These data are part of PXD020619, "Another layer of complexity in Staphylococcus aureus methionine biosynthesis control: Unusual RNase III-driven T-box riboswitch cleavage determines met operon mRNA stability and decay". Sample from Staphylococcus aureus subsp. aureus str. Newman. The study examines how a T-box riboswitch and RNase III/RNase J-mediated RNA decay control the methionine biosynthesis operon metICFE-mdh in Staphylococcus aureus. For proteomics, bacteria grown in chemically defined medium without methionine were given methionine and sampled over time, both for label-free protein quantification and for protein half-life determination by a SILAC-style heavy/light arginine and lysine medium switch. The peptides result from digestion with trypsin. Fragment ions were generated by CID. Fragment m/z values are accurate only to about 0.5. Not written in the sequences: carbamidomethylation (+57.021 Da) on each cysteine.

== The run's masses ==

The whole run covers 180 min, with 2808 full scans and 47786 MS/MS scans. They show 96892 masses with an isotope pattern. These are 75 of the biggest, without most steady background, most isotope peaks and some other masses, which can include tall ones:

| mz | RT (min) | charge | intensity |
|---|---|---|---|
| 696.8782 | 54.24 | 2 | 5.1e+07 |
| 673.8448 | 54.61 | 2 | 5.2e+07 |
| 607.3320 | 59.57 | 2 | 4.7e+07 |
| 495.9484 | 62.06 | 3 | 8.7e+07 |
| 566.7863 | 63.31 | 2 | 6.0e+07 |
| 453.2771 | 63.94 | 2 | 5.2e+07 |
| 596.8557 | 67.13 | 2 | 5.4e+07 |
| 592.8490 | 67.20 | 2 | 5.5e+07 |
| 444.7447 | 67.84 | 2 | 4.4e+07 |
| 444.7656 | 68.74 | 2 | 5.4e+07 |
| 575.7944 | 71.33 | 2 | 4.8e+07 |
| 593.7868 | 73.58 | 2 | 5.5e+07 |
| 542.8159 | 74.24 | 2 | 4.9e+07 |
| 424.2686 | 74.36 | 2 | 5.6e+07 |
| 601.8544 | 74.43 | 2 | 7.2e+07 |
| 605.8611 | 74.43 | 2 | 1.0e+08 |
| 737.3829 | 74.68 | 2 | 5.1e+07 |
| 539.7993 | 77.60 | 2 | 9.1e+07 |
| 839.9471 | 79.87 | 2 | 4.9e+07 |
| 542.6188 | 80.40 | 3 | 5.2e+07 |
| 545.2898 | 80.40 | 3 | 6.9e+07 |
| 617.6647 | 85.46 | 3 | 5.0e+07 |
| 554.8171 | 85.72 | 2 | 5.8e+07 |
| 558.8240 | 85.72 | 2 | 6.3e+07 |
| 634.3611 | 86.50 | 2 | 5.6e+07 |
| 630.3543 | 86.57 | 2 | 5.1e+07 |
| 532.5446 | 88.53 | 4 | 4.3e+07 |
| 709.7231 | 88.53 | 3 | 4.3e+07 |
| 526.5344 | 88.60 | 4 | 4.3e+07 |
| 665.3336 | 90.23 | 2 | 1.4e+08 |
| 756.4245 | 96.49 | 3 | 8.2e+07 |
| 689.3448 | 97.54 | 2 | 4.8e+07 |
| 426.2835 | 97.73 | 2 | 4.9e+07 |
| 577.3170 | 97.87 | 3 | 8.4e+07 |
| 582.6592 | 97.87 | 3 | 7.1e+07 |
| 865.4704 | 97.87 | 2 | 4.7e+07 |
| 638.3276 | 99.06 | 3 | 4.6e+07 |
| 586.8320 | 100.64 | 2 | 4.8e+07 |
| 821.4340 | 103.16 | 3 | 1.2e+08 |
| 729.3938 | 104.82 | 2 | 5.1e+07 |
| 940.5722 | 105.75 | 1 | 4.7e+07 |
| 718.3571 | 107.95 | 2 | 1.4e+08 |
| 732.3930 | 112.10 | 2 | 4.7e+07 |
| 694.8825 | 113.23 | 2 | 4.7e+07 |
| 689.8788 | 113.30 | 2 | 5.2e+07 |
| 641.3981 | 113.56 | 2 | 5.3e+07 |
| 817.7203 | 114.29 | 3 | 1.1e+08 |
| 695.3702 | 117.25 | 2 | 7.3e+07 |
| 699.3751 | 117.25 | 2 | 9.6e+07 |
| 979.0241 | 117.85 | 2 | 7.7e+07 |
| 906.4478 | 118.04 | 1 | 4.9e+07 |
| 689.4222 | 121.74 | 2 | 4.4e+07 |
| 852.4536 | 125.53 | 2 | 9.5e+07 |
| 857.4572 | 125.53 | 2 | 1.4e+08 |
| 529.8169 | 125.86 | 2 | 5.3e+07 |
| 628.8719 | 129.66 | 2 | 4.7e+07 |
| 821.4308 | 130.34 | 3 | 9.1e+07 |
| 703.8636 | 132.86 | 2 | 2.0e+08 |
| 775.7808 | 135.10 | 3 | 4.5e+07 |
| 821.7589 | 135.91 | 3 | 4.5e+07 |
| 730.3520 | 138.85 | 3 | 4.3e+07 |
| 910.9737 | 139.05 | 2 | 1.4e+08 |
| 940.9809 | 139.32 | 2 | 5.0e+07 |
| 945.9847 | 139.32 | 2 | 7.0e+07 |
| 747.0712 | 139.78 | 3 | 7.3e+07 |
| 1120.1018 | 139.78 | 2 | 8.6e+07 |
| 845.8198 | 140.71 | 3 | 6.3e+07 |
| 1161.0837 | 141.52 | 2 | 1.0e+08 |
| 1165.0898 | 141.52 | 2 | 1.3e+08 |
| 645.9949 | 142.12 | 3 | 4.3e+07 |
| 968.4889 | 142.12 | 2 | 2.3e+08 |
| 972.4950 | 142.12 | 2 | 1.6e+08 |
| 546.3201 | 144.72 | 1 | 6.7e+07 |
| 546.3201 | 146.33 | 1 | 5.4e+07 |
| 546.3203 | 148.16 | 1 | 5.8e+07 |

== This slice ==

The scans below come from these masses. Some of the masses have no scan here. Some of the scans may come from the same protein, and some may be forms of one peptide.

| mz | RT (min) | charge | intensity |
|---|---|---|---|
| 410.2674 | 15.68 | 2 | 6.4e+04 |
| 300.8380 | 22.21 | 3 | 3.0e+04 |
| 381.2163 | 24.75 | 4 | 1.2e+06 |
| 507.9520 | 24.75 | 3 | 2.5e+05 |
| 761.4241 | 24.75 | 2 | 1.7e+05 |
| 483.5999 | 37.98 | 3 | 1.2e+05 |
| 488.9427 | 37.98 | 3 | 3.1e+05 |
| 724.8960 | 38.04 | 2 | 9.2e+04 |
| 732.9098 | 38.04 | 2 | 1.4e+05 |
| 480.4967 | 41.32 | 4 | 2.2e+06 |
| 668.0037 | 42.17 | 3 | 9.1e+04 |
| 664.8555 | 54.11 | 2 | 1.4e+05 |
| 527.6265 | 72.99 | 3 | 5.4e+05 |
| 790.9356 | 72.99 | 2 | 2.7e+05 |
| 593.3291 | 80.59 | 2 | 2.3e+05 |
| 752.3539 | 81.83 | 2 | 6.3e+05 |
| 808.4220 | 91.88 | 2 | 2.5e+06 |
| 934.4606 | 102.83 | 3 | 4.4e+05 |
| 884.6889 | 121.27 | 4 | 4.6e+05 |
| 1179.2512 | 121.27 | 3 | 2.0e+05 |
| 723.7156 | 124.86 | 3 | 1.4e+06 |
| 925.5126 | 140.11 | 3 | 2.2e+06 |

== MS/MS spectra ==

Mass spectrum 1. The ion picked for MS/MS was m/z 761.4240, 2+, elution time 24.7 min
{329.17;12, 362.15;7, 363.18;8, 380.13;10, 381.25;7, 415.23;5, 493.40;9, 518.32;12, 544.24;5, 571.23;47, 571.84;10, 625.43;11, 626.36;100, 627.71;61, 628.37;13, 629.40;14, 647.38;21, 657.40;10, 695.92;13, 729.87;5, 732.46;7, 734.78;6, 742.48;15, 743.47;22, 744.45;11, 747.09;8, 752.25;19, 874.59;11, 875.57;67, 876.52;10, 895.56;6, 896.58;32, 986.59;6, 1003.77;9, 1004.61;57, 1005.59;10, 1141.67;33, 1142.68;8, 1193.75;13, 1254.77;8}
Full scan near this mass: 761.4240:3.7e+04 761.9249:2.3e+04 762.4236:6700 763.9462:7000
Fragment annotation:
- y3 +GSR[+10.0083], 329.17
- y6 +PAE, 626.36
- y8 +LK[+8.0142], 875.57
- y9 +E, 1004.61
- y10 +H, 1141.67
- y10^2, 571.23
- y11 +L, 1254.77
- y11^2, 627.71
- y12^2 +K[+8.0142], 695.92
- b4, 518.32
- b5 +E, 647.38
- b7 +LK[+8.0142], 896.58
- b10 +PAE, 1193.75
- y9-H2O, 986.59
- b3-H2O, 363.18
- b5-H2O, 629.40
- b6-H2O, 742.48
- b6-NH3, 743.47
- a6, 732.46
- precursor-H2O^2, 752.25
- y8 M+1, 876.52
- y9 M+1, 1005.59
- y10 M+1, 1142.68
Leading candidate: MK[+8.0142]LHELK[+8.0142]PAEGSR[+10.0083], probability 99%
Protein: Large ribosomal subunit protein uL15 (rplO, A6QJ73)

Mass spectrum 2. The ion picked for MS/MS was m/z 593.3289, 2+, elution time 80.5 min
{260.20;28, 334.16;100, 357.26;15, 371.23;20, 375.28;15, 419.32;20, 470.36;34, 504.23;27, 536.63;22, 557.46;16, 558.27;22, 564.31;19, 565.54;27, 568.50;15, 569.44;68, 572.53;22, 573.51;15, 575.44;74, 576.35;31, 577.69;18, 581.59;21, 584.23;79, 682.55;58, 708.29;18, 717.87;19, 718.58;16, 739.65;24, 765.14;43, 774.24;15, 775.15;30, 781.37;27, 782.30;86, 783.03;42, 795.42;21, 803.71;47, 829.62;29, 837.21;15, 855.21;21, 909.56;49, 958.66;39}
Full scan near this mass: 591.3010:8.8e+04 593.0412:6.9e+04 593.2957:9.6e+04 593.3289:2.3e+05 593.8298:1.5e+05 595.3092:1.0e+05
Fragment annotation:
- y3 +EGR[+10.0083], 371.23
- y4 +V, 470.36
- y5 +V, 569.44
- y6 +I, 682.55
- y7 +F, 829.62
- y8 +E, 958.66
- b3 +INE, 357.26
- b4 +F, 504.23
- precursor-H2O^2, 584.23
Leading candidate: INEFIVVEGR[+10.0083], probability 99%
Protein: Ribonuclease M5 (rnmV, A0A0H3K6D8)

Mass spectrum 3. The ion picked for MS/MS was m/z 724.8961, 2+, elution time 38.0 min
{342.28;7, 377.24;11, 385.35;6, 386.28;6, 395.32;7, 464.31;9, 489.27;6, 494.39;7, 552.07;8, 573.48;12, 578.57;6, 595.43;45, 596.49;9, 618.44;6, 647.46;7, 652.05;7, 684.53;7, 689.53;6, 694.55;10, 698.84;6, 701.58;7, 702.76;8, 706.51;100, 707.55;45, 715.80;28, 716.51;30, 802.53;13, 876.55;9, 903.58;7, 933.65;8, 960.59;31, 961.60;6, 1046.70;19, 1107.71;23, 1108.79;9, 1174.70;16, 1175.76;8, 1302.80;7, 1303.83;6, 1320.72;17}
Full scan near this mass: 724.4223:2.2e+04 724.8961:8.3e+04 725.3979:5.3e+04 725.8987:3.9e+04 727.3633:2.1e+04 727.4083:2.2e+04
Fragment annotation:
- y5, 573.48
- y6 +Q, 701.58
- y7 +T, 802.53
- y8 +T, 903.58
- y9 +G, 960.59
- y10 +F, 1107.71
- y13 +GGV, 1320.72
- b4, 342.28
- b5 +F, 489.27
- b7 +GT, 647.46
- b9 +TQ, 876.55
- b10 +G, 933.65
- b11 +L, 1046.70
- b12 +Q, 1174.70
- y3-H2O, 385.35
- y3-NH3, 386.28
- y6-NH3, 684.53
- precursor-H2O^2, 715.80
- y9 M+1, 961.60
- y10 M+1, 1108.79
- b12 M+1, 1175.76
Leading candidate: KGGVFGTTQGLQQK, probability 99%
Protein: Pyruvate dehydrogenase E1 component subunit beta (NWMN_1422, A0A0H3KGN6)

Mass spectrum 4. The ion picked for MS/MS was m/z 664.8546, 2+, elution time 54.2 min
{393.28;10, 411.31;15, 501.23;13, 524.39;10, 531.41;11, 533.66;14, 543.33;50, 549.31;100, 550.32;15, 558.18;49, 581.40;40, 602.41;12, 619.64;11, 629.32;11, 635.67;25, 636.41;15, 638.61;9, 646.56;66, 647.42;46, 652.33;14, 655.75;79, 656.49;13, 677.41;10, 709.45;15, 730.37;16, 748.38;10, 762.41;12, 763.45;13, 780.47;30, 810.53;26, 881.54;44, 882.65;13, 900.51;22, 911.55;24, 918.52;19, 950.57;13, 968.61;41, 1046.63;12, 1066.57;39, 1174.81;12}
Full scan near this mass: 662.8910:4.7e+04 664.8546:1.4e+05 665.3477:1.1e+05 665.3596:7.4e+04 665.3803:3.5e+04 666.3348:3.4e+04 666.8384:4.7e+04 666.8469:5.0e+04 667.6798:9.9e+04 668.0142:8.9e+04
Fragment annotation:
- y3 +QQK[+8.0142], 411.31
- y4 +L, 524.39
- y5 +G, 581.40
- y6 +Q, 709.45
- y7 +T, 810.53
- y8 +T, 911.55
- y9 +G, 968.61
- y10^2 +F, 558.18
- y12^2 +GV, 636.41
- b8, 748.38
- b10 +GL, 918.52
- b11 +Q, 1046.63
- y3-H2O, 393.28
- y9-H2O, 950.57
- b6-H2O, 501.23
- b7-H2O, 602.41
- b8-H2O, 730.37
- b10-H2O, 900.51
- precursor-H2O^2, 655.75
Leading candidate: GGVFGTTQGLQQK[+8.0142], probability 99%
Protein: Pyruvate dehydrogenase E1 component subunit beta (NWMN_1422, A0A0H3KGN6)

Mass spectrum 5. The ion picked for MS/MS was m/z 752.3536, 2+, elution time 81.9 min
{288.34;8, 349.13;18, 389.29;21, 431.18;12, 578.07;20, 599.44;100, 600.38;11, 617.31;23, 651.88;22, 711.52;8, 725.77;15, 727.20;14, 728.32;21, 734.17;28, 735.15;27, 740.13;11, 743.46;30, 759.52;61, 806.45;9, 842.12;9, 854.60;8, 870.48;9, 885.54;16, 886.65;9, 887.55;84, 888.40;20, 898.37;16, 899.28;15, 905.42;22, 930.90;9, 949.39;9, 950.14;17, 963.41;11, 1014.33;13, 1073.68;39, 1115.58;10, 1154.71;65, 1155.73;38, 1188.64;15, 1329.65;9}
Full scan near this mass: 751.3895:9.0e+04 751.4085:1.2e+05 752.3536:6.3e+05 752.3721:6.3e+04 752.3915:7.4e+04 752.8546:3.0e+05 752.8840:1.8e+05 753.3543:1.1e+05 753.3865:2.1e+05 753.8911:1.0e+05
Fragment annotation:
- y2 +IR, 288.34
- y3 +T, 389.29
- y5 +PL, 599.44
- y6 +C, 759.52
- y7 +Q, 887.55
- y8 +W, 1073.68
- y9 +D, 1188.64
- y10^2 +N, 651.88
- b4, 431.18
- b5 +W, 617.31
- b7 +QC, 905.42
- b9 +PL, 1115.58
- b11 +TI, 1329.65
- y7-NH3, 870.48
- b6-NH3, 728.32
- precursor-H2O^2, 743.46
- y5 M+1, 600.38
Leading candidate: SNNDWQCPLTIR, probability 99%
Protein: Pyruvate dehydrogenase E1 component subunit beta (NWMN_1422, A0A0H3KGN6)

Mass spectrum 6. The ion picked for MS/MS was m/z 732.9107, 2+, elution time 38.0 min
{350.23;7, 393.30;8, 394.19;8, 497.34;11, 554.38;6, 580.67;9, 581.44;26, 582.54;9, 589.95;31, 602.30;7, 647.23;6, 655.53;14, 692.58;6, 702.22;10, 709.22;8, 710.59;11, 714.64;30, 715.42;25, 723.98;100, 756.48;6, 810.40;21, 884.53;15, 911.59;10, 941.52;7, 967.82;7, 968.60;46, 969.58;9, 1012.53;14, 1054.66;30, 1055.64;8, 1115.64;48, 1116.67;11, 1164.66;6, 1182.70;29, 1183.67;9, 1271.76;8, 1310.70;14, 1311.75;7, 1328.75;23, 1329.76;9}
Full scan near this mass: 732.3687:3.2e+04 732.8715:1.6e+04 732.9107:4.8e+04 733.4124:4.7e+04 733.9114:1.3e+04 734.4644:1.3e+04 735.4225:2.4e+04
Against scan 4, this peptide measures about 136.11 Da heavier. Shared peaks include that scan's y5, y7, y8 and y9. Moved by the same mass: that scan's b8 to 884.53 (b9 here), b10 to 1054.66 (b11 here), b11 to 1182.70 (b12 here).
Fragment annotation:
- y5, 581.44
- y7 +TQ, 810.40
- y8 +T, 911.59
- y9 +G, 968.60
- y10 +F, 1115.64
- y12 +GV, 1271.76
- y13 +G, 1328.75
- b4, 350.23
- b5 +F, 497.34
- b6 +G, 554.38
- b7 +T, 655.53
- b8 +T, 756.48
- b9 +Q, 884.53
- b10 +G, 941.52
- b11 +L, 1054.66
- b12 +Q, 1182.70
- b13 +Q, 1310.70
- y3-H2O, 393.30
- y3-NH3, 394.19
- y6-NH3, 692.58
- b12-H2O, 1164.66
- precursor-H2O^2, 723.98
- y5 M+1, 582.54
- y9 M+1, 969.58
- b11 M+1, 1055.64
- y10 M+1, 1116.67
- b12 M+1, 1183.67
- y13 M+1, 1329.76
Leading candidate: K[+8.0142]GGVFGTTQGLQQK[+8.0142], probability 99%
Protein: Pyruvate dehydrogenase E1 component subunit beta (NWMN_1422, A0A0H3KGN6)

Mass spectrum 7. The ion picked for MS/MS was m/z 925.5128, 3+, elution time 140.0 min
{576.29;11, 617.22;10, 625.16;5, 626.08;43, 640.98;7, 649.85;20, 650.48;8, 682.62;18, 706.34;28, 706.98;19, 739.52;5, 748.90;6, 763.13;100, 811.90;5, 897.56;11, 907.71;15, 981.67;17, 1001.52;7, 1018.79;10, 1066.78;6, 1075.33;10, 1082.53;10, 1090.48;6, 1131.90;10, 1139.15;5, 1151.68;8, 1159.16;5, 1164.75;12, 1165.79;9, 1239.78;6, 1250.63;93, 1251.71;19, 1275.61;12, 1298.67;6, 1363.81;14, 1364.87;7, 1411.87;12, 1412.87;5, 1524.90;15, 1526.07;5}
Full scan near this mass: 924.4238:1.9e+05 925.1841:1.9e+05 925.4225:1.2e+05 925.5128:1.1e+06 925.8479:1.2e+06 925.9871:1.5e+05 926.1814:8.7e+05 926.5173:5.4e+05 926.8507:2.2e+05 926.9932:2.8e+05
Fragment annotation:
- y7, 739.52
- y9 +NQ, 981.67
- y10 +T, 1082.53
- y12 +PA, 1250.63
- y12^2, 626.08
- y13 +L, 1363.81
- y13^2, 682.62
- b10, 1151.68
- b10^2, 576.29
- b11 +F, 1298.67
- b11^2, 649.85
- b12 +I, 1411.87
- b12^2, 706.34
- b13 +L, 1524.90
- b13^2, 763.13
- b16^2 +PAT, 897.56
- b18^2 +NQ, 1018.79
- b19^2 +I, 1075.33
- b20^2 +I, 1131.90
- b22^2 +SE, 1239.78
- b23^2 +A, 1275.61
- y12 M+1, 1251.71
- y13 M+1, 1364.87
- b12 M+1, 1412.87
- b13 M+1, 1526.07
Leading candidate: R[+10.0083]PIAEIQFADFILPATNQIISEAAK[+8.0142], probability 99%
Protein: Pyruvate dehydrogenase E1 component subunit beta (NWMN_1422, A0A0H3KGN6)

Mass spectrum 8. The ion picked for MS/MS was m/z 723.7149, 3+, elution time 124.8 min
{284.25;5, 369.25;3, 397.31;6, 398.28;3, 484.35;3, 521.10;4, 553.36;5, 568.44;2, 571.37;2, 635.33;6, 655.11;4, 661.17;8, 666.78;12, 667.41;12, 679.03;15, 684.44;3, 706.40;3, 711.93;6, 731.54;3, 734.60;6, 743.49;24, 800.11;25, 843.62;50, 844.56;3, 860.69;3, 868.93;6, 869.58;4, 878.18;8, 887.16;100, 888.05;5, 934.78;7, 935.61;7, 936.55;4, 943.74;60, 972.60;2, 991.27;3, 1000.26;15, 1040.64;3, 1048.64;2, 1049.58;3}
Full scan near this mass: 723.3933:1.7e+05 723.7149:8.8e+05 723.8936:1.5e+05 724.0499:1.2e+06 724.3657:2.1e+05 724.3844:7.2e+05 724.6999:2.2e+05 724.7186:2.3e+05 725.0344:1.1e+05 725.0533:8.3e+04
Fragment annotation:
- y4, 568.44
- y5 +Y, 731.54
- y8 +PVL, 1040.64
- y10^2 +ND, 635.33
- y11^2 +S, 679.03
- y12^2 +E, 743.49
- y13^2 +I, 800.11
- y14^2 +S, 843.62
- y15^2 +S, 887.16
- y17^2 +LL, 1000.26
- b3 +GLL, 284.25
- b4 +L, 397.31
- b5 +S, 484.35
- b6 +S, 571.37
- b7 +I, 684.44
- y15-H2O^2, 878.18
- y17-H2O^3, 661.17
- b6-H2O, 553.36
- y17^3 or b7-NH3, 667.41
- y16^2 or y7, 943.74
Leading candidate: GLLLSSIESNDPVLYFEHK[+8.0142], probability 99%
Protein: Pyruvate dehydrogenase E1 component subunit beta (NWMN_1422, A0A0H3KGN6)

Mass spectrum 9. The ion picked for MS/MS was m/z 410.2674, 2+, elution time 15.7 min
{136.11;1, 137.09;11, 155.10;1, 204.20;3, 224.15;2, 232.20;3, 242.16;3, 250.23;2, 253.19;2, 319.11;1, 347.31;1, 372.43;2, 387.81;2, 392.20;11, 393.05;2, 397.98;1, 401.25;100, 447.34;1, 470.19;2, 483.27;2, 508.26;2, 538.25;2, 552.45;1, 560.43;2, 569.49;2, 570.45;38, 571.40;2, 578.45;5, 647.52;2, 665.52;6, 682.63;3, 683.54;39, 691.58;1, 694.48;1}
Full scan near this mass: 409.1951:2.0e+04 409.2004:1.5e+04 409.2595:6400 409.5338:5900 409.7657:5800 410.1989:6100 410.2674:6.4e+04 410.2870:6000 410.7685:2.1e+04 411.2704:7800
Fragment annotation:
- y2 +SK[+8.0142], 242.16
- y5 +GAI, 483.27
- y6 +S, 570.45
- y7 +L, 683.54
- b6, 578.45
- y1-H2O, 137.09
- b2-H2O, 232.20
- precursor-H2O^2, 401.25
- y6 M+1, 571.40
Leading candidate: K[+8.0142]LSGAISK[+8.0142], probability 99%
Protein: Protein RecA (recA, A6QGI4)

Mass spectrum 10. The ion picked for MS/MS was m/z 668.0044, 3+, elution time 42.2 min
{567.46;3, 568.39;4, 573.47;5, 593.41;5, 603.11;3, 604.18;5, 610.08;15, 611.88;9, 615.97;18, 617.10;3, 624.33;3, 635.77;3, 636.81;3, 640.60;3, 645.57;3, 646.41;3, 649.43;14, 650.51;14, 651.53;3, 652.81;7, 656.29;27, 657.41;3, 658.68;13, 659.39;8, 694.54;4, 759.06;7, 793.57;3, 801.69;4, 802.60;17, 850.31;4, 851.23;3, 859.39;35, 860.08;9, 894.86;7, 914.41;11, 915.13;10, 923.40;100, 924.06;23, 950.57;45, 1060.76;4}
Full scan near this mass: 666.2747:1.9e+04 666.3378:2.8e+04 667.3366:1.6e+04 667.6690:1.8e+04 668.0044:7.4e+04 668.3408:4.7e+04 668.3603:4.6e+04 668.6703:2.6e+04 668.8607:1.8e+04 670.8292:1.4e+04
Fragment annotation:
- y12^2, 694.54
- y13^2 +E, 759.06
- y14^2 +S, 802.60
- y15^2 +N, 859.39
- y17^2 +GA, 923.40
- y18^3 +V, 649.43
- y17-H2O^2, 914.41
Leading candidate: GVGANSEQLSAMNHDSLK[+8.0142]K[+8.0142], probability 90%
Protein: Alanine racemase 2 (alr2, P63482)

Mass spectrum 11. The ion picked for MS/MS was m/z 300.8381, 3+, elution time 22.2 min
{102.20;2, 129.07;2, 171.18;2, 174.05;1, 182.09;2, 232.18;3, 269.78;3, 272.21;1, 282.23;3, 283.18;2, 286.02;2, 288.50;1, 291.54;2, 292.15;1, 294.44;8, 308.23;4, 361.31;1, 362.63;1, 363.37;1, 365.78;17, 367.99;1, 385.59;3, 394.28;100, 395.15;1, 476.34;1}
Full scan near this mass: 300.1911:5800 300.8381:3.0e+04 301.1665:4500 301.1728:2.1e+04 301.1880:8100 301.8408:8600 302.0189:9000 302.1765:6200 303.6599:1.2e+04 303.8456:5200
Fragment annotation:
- y5^2, 308.23
- y6^2 +D, 365.78
- y7^2 +G, 394.28
Leading candidate: LGDNIGRR, probability 99%
Protein: Protein RecA (recA, A6QGI4)

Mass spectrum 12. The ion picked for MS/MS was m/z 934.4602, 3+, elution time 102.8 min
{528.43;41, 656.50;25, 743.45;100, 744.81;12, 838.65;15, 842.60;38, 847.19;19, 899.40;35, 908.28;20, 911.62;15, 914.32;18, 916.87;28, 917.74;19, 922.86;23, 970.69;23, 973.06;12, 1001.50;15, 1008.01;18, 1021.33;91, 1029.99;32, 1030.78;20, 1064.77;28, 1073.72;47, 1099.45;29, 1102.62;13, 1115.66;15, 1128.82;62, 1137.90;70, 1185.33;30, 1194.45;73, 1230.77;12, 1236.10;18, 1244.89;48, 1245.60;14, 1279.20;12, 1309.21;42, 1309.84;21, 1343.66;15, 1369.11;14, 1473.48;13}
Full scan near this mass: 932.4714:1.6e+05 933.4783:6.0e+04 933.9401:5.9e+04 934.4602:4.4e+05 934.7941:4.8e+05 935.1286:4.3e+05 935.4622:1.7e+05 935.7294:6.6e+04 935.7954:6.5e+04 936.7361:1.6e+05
Fragment annotation:
- y4, 528.43
- y5 +Q, 656.50
- y6 +S, 743.45
- y7 +V, 842.60
- y8 +Q, 970.69
- y22^2, 1279.20
- b7, 838.65
- b8 +Y, 1001.50
- b9 +T, 1102.62
- b11 +AG, 1230.77
- b12 +I, 1343.66
- b16^2, 916.87
- b18^2 +QV, 1029.99
- b19^2 +S, 1073.72
- b20^2 +Q, 1137.90
- b21^2 +L, 1194.45
- b22^2 +T, 1244.89
- b23^2 +E, 1309.21
- b18-H2O^2, 1021.33
- b19-H2O^2, 1064.77
- b20-H2O^2, 1128.82
- b21-H2O^2, 1185.33
Leading candidate: MIHQNTIYTAGIETEEQVSQLTER[+10.0083], probability 99%
Protein: Uncharacterized protein (NWMN_1990, A0A0H3KE34)

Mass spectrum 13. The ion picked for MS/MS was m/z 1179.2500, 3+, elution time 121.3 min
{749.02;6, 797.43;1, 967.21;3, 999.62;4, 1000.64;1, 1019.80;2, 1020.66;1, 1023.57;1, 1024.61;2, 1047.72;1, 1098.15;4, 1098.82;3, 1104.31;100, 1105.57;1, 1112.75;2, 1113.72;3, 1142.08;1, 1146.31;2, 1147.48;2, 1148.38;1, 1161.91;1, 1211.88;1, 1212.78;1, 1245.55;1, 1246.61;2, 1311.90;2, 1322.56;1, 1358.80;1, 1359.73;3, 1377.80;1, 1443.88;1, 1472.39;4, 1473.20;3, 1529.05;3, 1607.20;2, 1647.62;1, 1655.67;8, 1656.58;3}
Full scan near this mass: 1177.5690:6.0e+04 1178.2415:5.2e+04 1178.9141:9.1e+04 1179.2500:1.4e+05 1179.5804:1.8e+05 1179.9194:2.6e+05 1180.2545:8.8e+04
Fragment annotation:
- y12^2, 749.02
- y16^2, 967.21
- y19^2 +QDD, 1146.31
- y25^2, 1472.39
- y26^2 +L, 1529.05
- y26^3, 1019.80
- y29^2 +PGV, 1655.67
- y29^3, 1104.31
Leading candidate: LIPGVLGNEQSHQDDSFSDGLLEFPQYTR[+10.0083]PR[+10.0083], probability 90%
Protein: tRNA (guanine-N(1)-)-methyltransferase (trmD, A6QGE0)

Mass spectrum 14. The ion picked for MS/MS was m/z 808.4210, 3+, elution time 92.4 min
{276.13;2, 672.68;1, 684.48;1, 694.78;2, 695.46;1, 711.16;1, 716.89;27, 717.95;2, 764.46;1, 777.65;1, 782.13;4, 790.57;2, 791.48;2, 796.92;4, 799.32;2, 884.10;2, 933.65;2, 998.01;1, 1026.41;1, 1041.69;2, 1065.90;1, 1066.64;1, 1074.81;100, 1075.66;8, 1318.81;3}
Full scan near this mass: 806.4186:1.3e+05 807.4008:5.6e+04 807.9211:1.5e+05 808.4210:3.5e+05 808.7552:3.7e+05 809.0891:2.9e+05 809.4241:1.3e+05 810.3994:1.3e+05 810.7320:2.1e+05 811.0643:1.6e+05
Fragment annotation:
- y15^2, 884.10
- y19^2, 1074.81
- y19^3, 716.89
Leading candidate: FQPGQVLTVVHNNNDLEYTVK[+8.0142], probability 90%
Protein: Ribosome maturation factor RimM (rimM, A6QGD9)

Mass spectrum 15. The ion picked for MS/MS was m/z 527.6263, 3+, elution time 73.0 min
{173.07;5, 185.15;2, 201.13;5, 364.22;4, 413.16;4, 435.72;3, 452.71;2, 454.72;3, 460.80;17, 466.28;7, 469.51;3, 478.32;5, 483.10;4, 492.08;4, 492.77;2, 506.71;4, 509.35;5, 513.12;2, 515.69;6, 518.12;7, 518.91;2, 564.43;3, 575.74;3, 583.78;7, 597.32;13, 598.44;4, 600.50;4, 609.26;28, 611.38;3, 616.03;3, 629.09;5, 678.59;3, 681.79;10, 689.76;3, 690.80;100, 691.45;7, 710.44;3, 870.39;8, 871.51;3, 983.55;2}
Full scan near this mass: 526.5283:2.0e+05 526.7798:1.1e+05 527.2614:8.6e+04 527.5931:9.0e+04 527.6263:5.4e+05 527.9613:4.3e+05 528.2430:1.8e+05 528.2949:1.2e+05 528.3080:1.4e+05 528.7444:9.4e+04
Fragment annotation:
- y1 +R[+10.0083], 185.15
- y11^2, 690.80
- b2 +TV, 201.13
- b3 +Y, 364.22
- y4-NH3, 509.35
- y11-H2O^2, 681.79
- a2, 173.07
- y10^2 or y5-H2O, 609.26
Leading candidate: TVYPLDK[+8.0142]ETIIDR[+10.0083], probability 98%
Protein: Pyruvate dehydrogenase E1 component subunit beta (NWMN_1422, A0A0H3KGN6)

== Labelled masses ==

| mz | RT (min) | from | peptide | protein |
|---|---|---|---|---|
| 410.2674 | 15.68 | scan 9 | K[+8.0142]LSGAISK[+8.0142] | recA |
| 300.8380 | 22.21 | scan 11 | LGDNIGRR | recA |
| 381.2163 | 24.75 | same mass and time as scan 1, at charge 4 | MK[+8.0142]LHELK[+8.0142]PAEGSR[+10.0083] | rplO |
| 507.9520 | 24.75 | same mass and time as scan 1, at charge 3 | MK[+8.0142]LHELK[+8.0142]PAEGSR[+10.0083] | rplO |
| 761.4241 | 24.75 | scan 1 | MK[+8.0142]LHELK[+8.0142]PAEGSR[+10.0083] | rplO |
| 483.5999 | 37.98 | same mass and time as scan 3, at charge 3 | KGGVFGTTQGLQQK | Pyruvate dehydrogenase E1 component subunit beta (A0A0H3KGN6) |
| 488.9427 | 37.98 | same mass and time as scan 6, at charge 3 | K[+8.0142]GGVFGTTQGLQQK[+8.0142] | Pyruvate dehydrogenase E1 component subunit beta (A0A0H3KGN6) |
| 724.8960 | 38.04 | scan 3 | KGGVFGTTQGLQQK | Pyruvate dehydrogenase E1 component subunit beta (A0A0H3KGN6) |
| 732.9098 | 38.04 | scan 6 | K[+8.0142]GGVFGTTQGLQQK[+8.0142] | Pyruvate dehydrogenase E1 component subunit beta (A0A0H3KGN6) |
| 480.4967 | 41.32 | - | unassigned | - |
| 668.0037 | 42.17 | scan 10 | GVGANSEQLSAMNHDSLK[+8.0142]K[+8.0142] | alr2 |
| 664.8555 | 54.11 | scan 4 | GGVFGTTQGLQQK[+8.0142] | Pyruvate dehydrogenase E1 component subunit beta (A0A0H3KGN6) |
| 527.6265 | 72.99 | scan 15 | TVYPLDK[+8.0142]ETIIDR[+10.0083] | Pyruvate dehydrogenase E1 component subunit beta (A0A0H3KGN6) |
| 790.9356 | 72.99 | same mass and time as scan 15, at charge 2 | TVYPLDK[+8.0142]ETIIDR[+10.0083] | Pyruvate dehydrogenase E1 component subunit beta (A0A0H3KGN6) |
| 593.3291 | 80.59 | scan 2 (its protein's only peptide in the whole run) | INEFIVVEGR[+10.0083] | rnmV (rests on one peptide) |
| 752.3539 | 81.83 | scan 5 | SNNDWQCPLTIR | Pyruvate dehydrogenase E1 component subunit beta (A0A0H3KGN6) |
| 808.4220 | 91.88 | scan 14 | FQPGQVLTVVHNNNDLEYTVK[+8.0142] | rimM |
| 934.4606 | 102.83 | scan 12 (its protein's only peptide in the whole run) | MIHQNTIYTAGIETEEQVSQLTER[+10.0083] | Uncharacterized protein (A0A0H3KE34) (rests on one peptide) |
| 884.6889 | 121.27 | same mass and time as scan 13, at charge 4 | LIPGVLGNEQSHQDDSFSDGLLEFPQYTR[+10.0083]PR[+10.0083] | trmD |
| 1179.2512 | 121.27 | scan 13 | LIPGVLGNEQSHQDDSFSDGLLEFPQYTR[+10.0083]PR[+10.0083] | trmD |
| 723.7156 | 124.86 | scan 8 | GLLLSSIESNDPVLYFEHK[+8.0142] | Pyruvate dehydrogenase E1 component subunit beta (A0A0H3KGN6) |
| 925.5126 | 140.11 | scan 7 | R[+10.0083]PIAEIQFADFILPATNQIISEAAK[+8.0142] | Pyruvate dehydrogenase E1 component subunit beta (A0A0H3KGN6) |

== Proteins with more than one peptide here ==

- Scans 3, 4, 5, 6, 7, 8 and 15: 6 peptides of Pyruvate dehydrogenase E1 component subunit beta (NWMN_1422, A0A0H3KGN6). These scans cover residues 34-47, 76-100, 105-116, 156-174 and 238-250 of its 327 residues.
- Scans 9 and 11: 2 peptides of Protein RecA (recA, A6QGI4). These scans cover residues 28-35 and 176-183 of its 347 residues.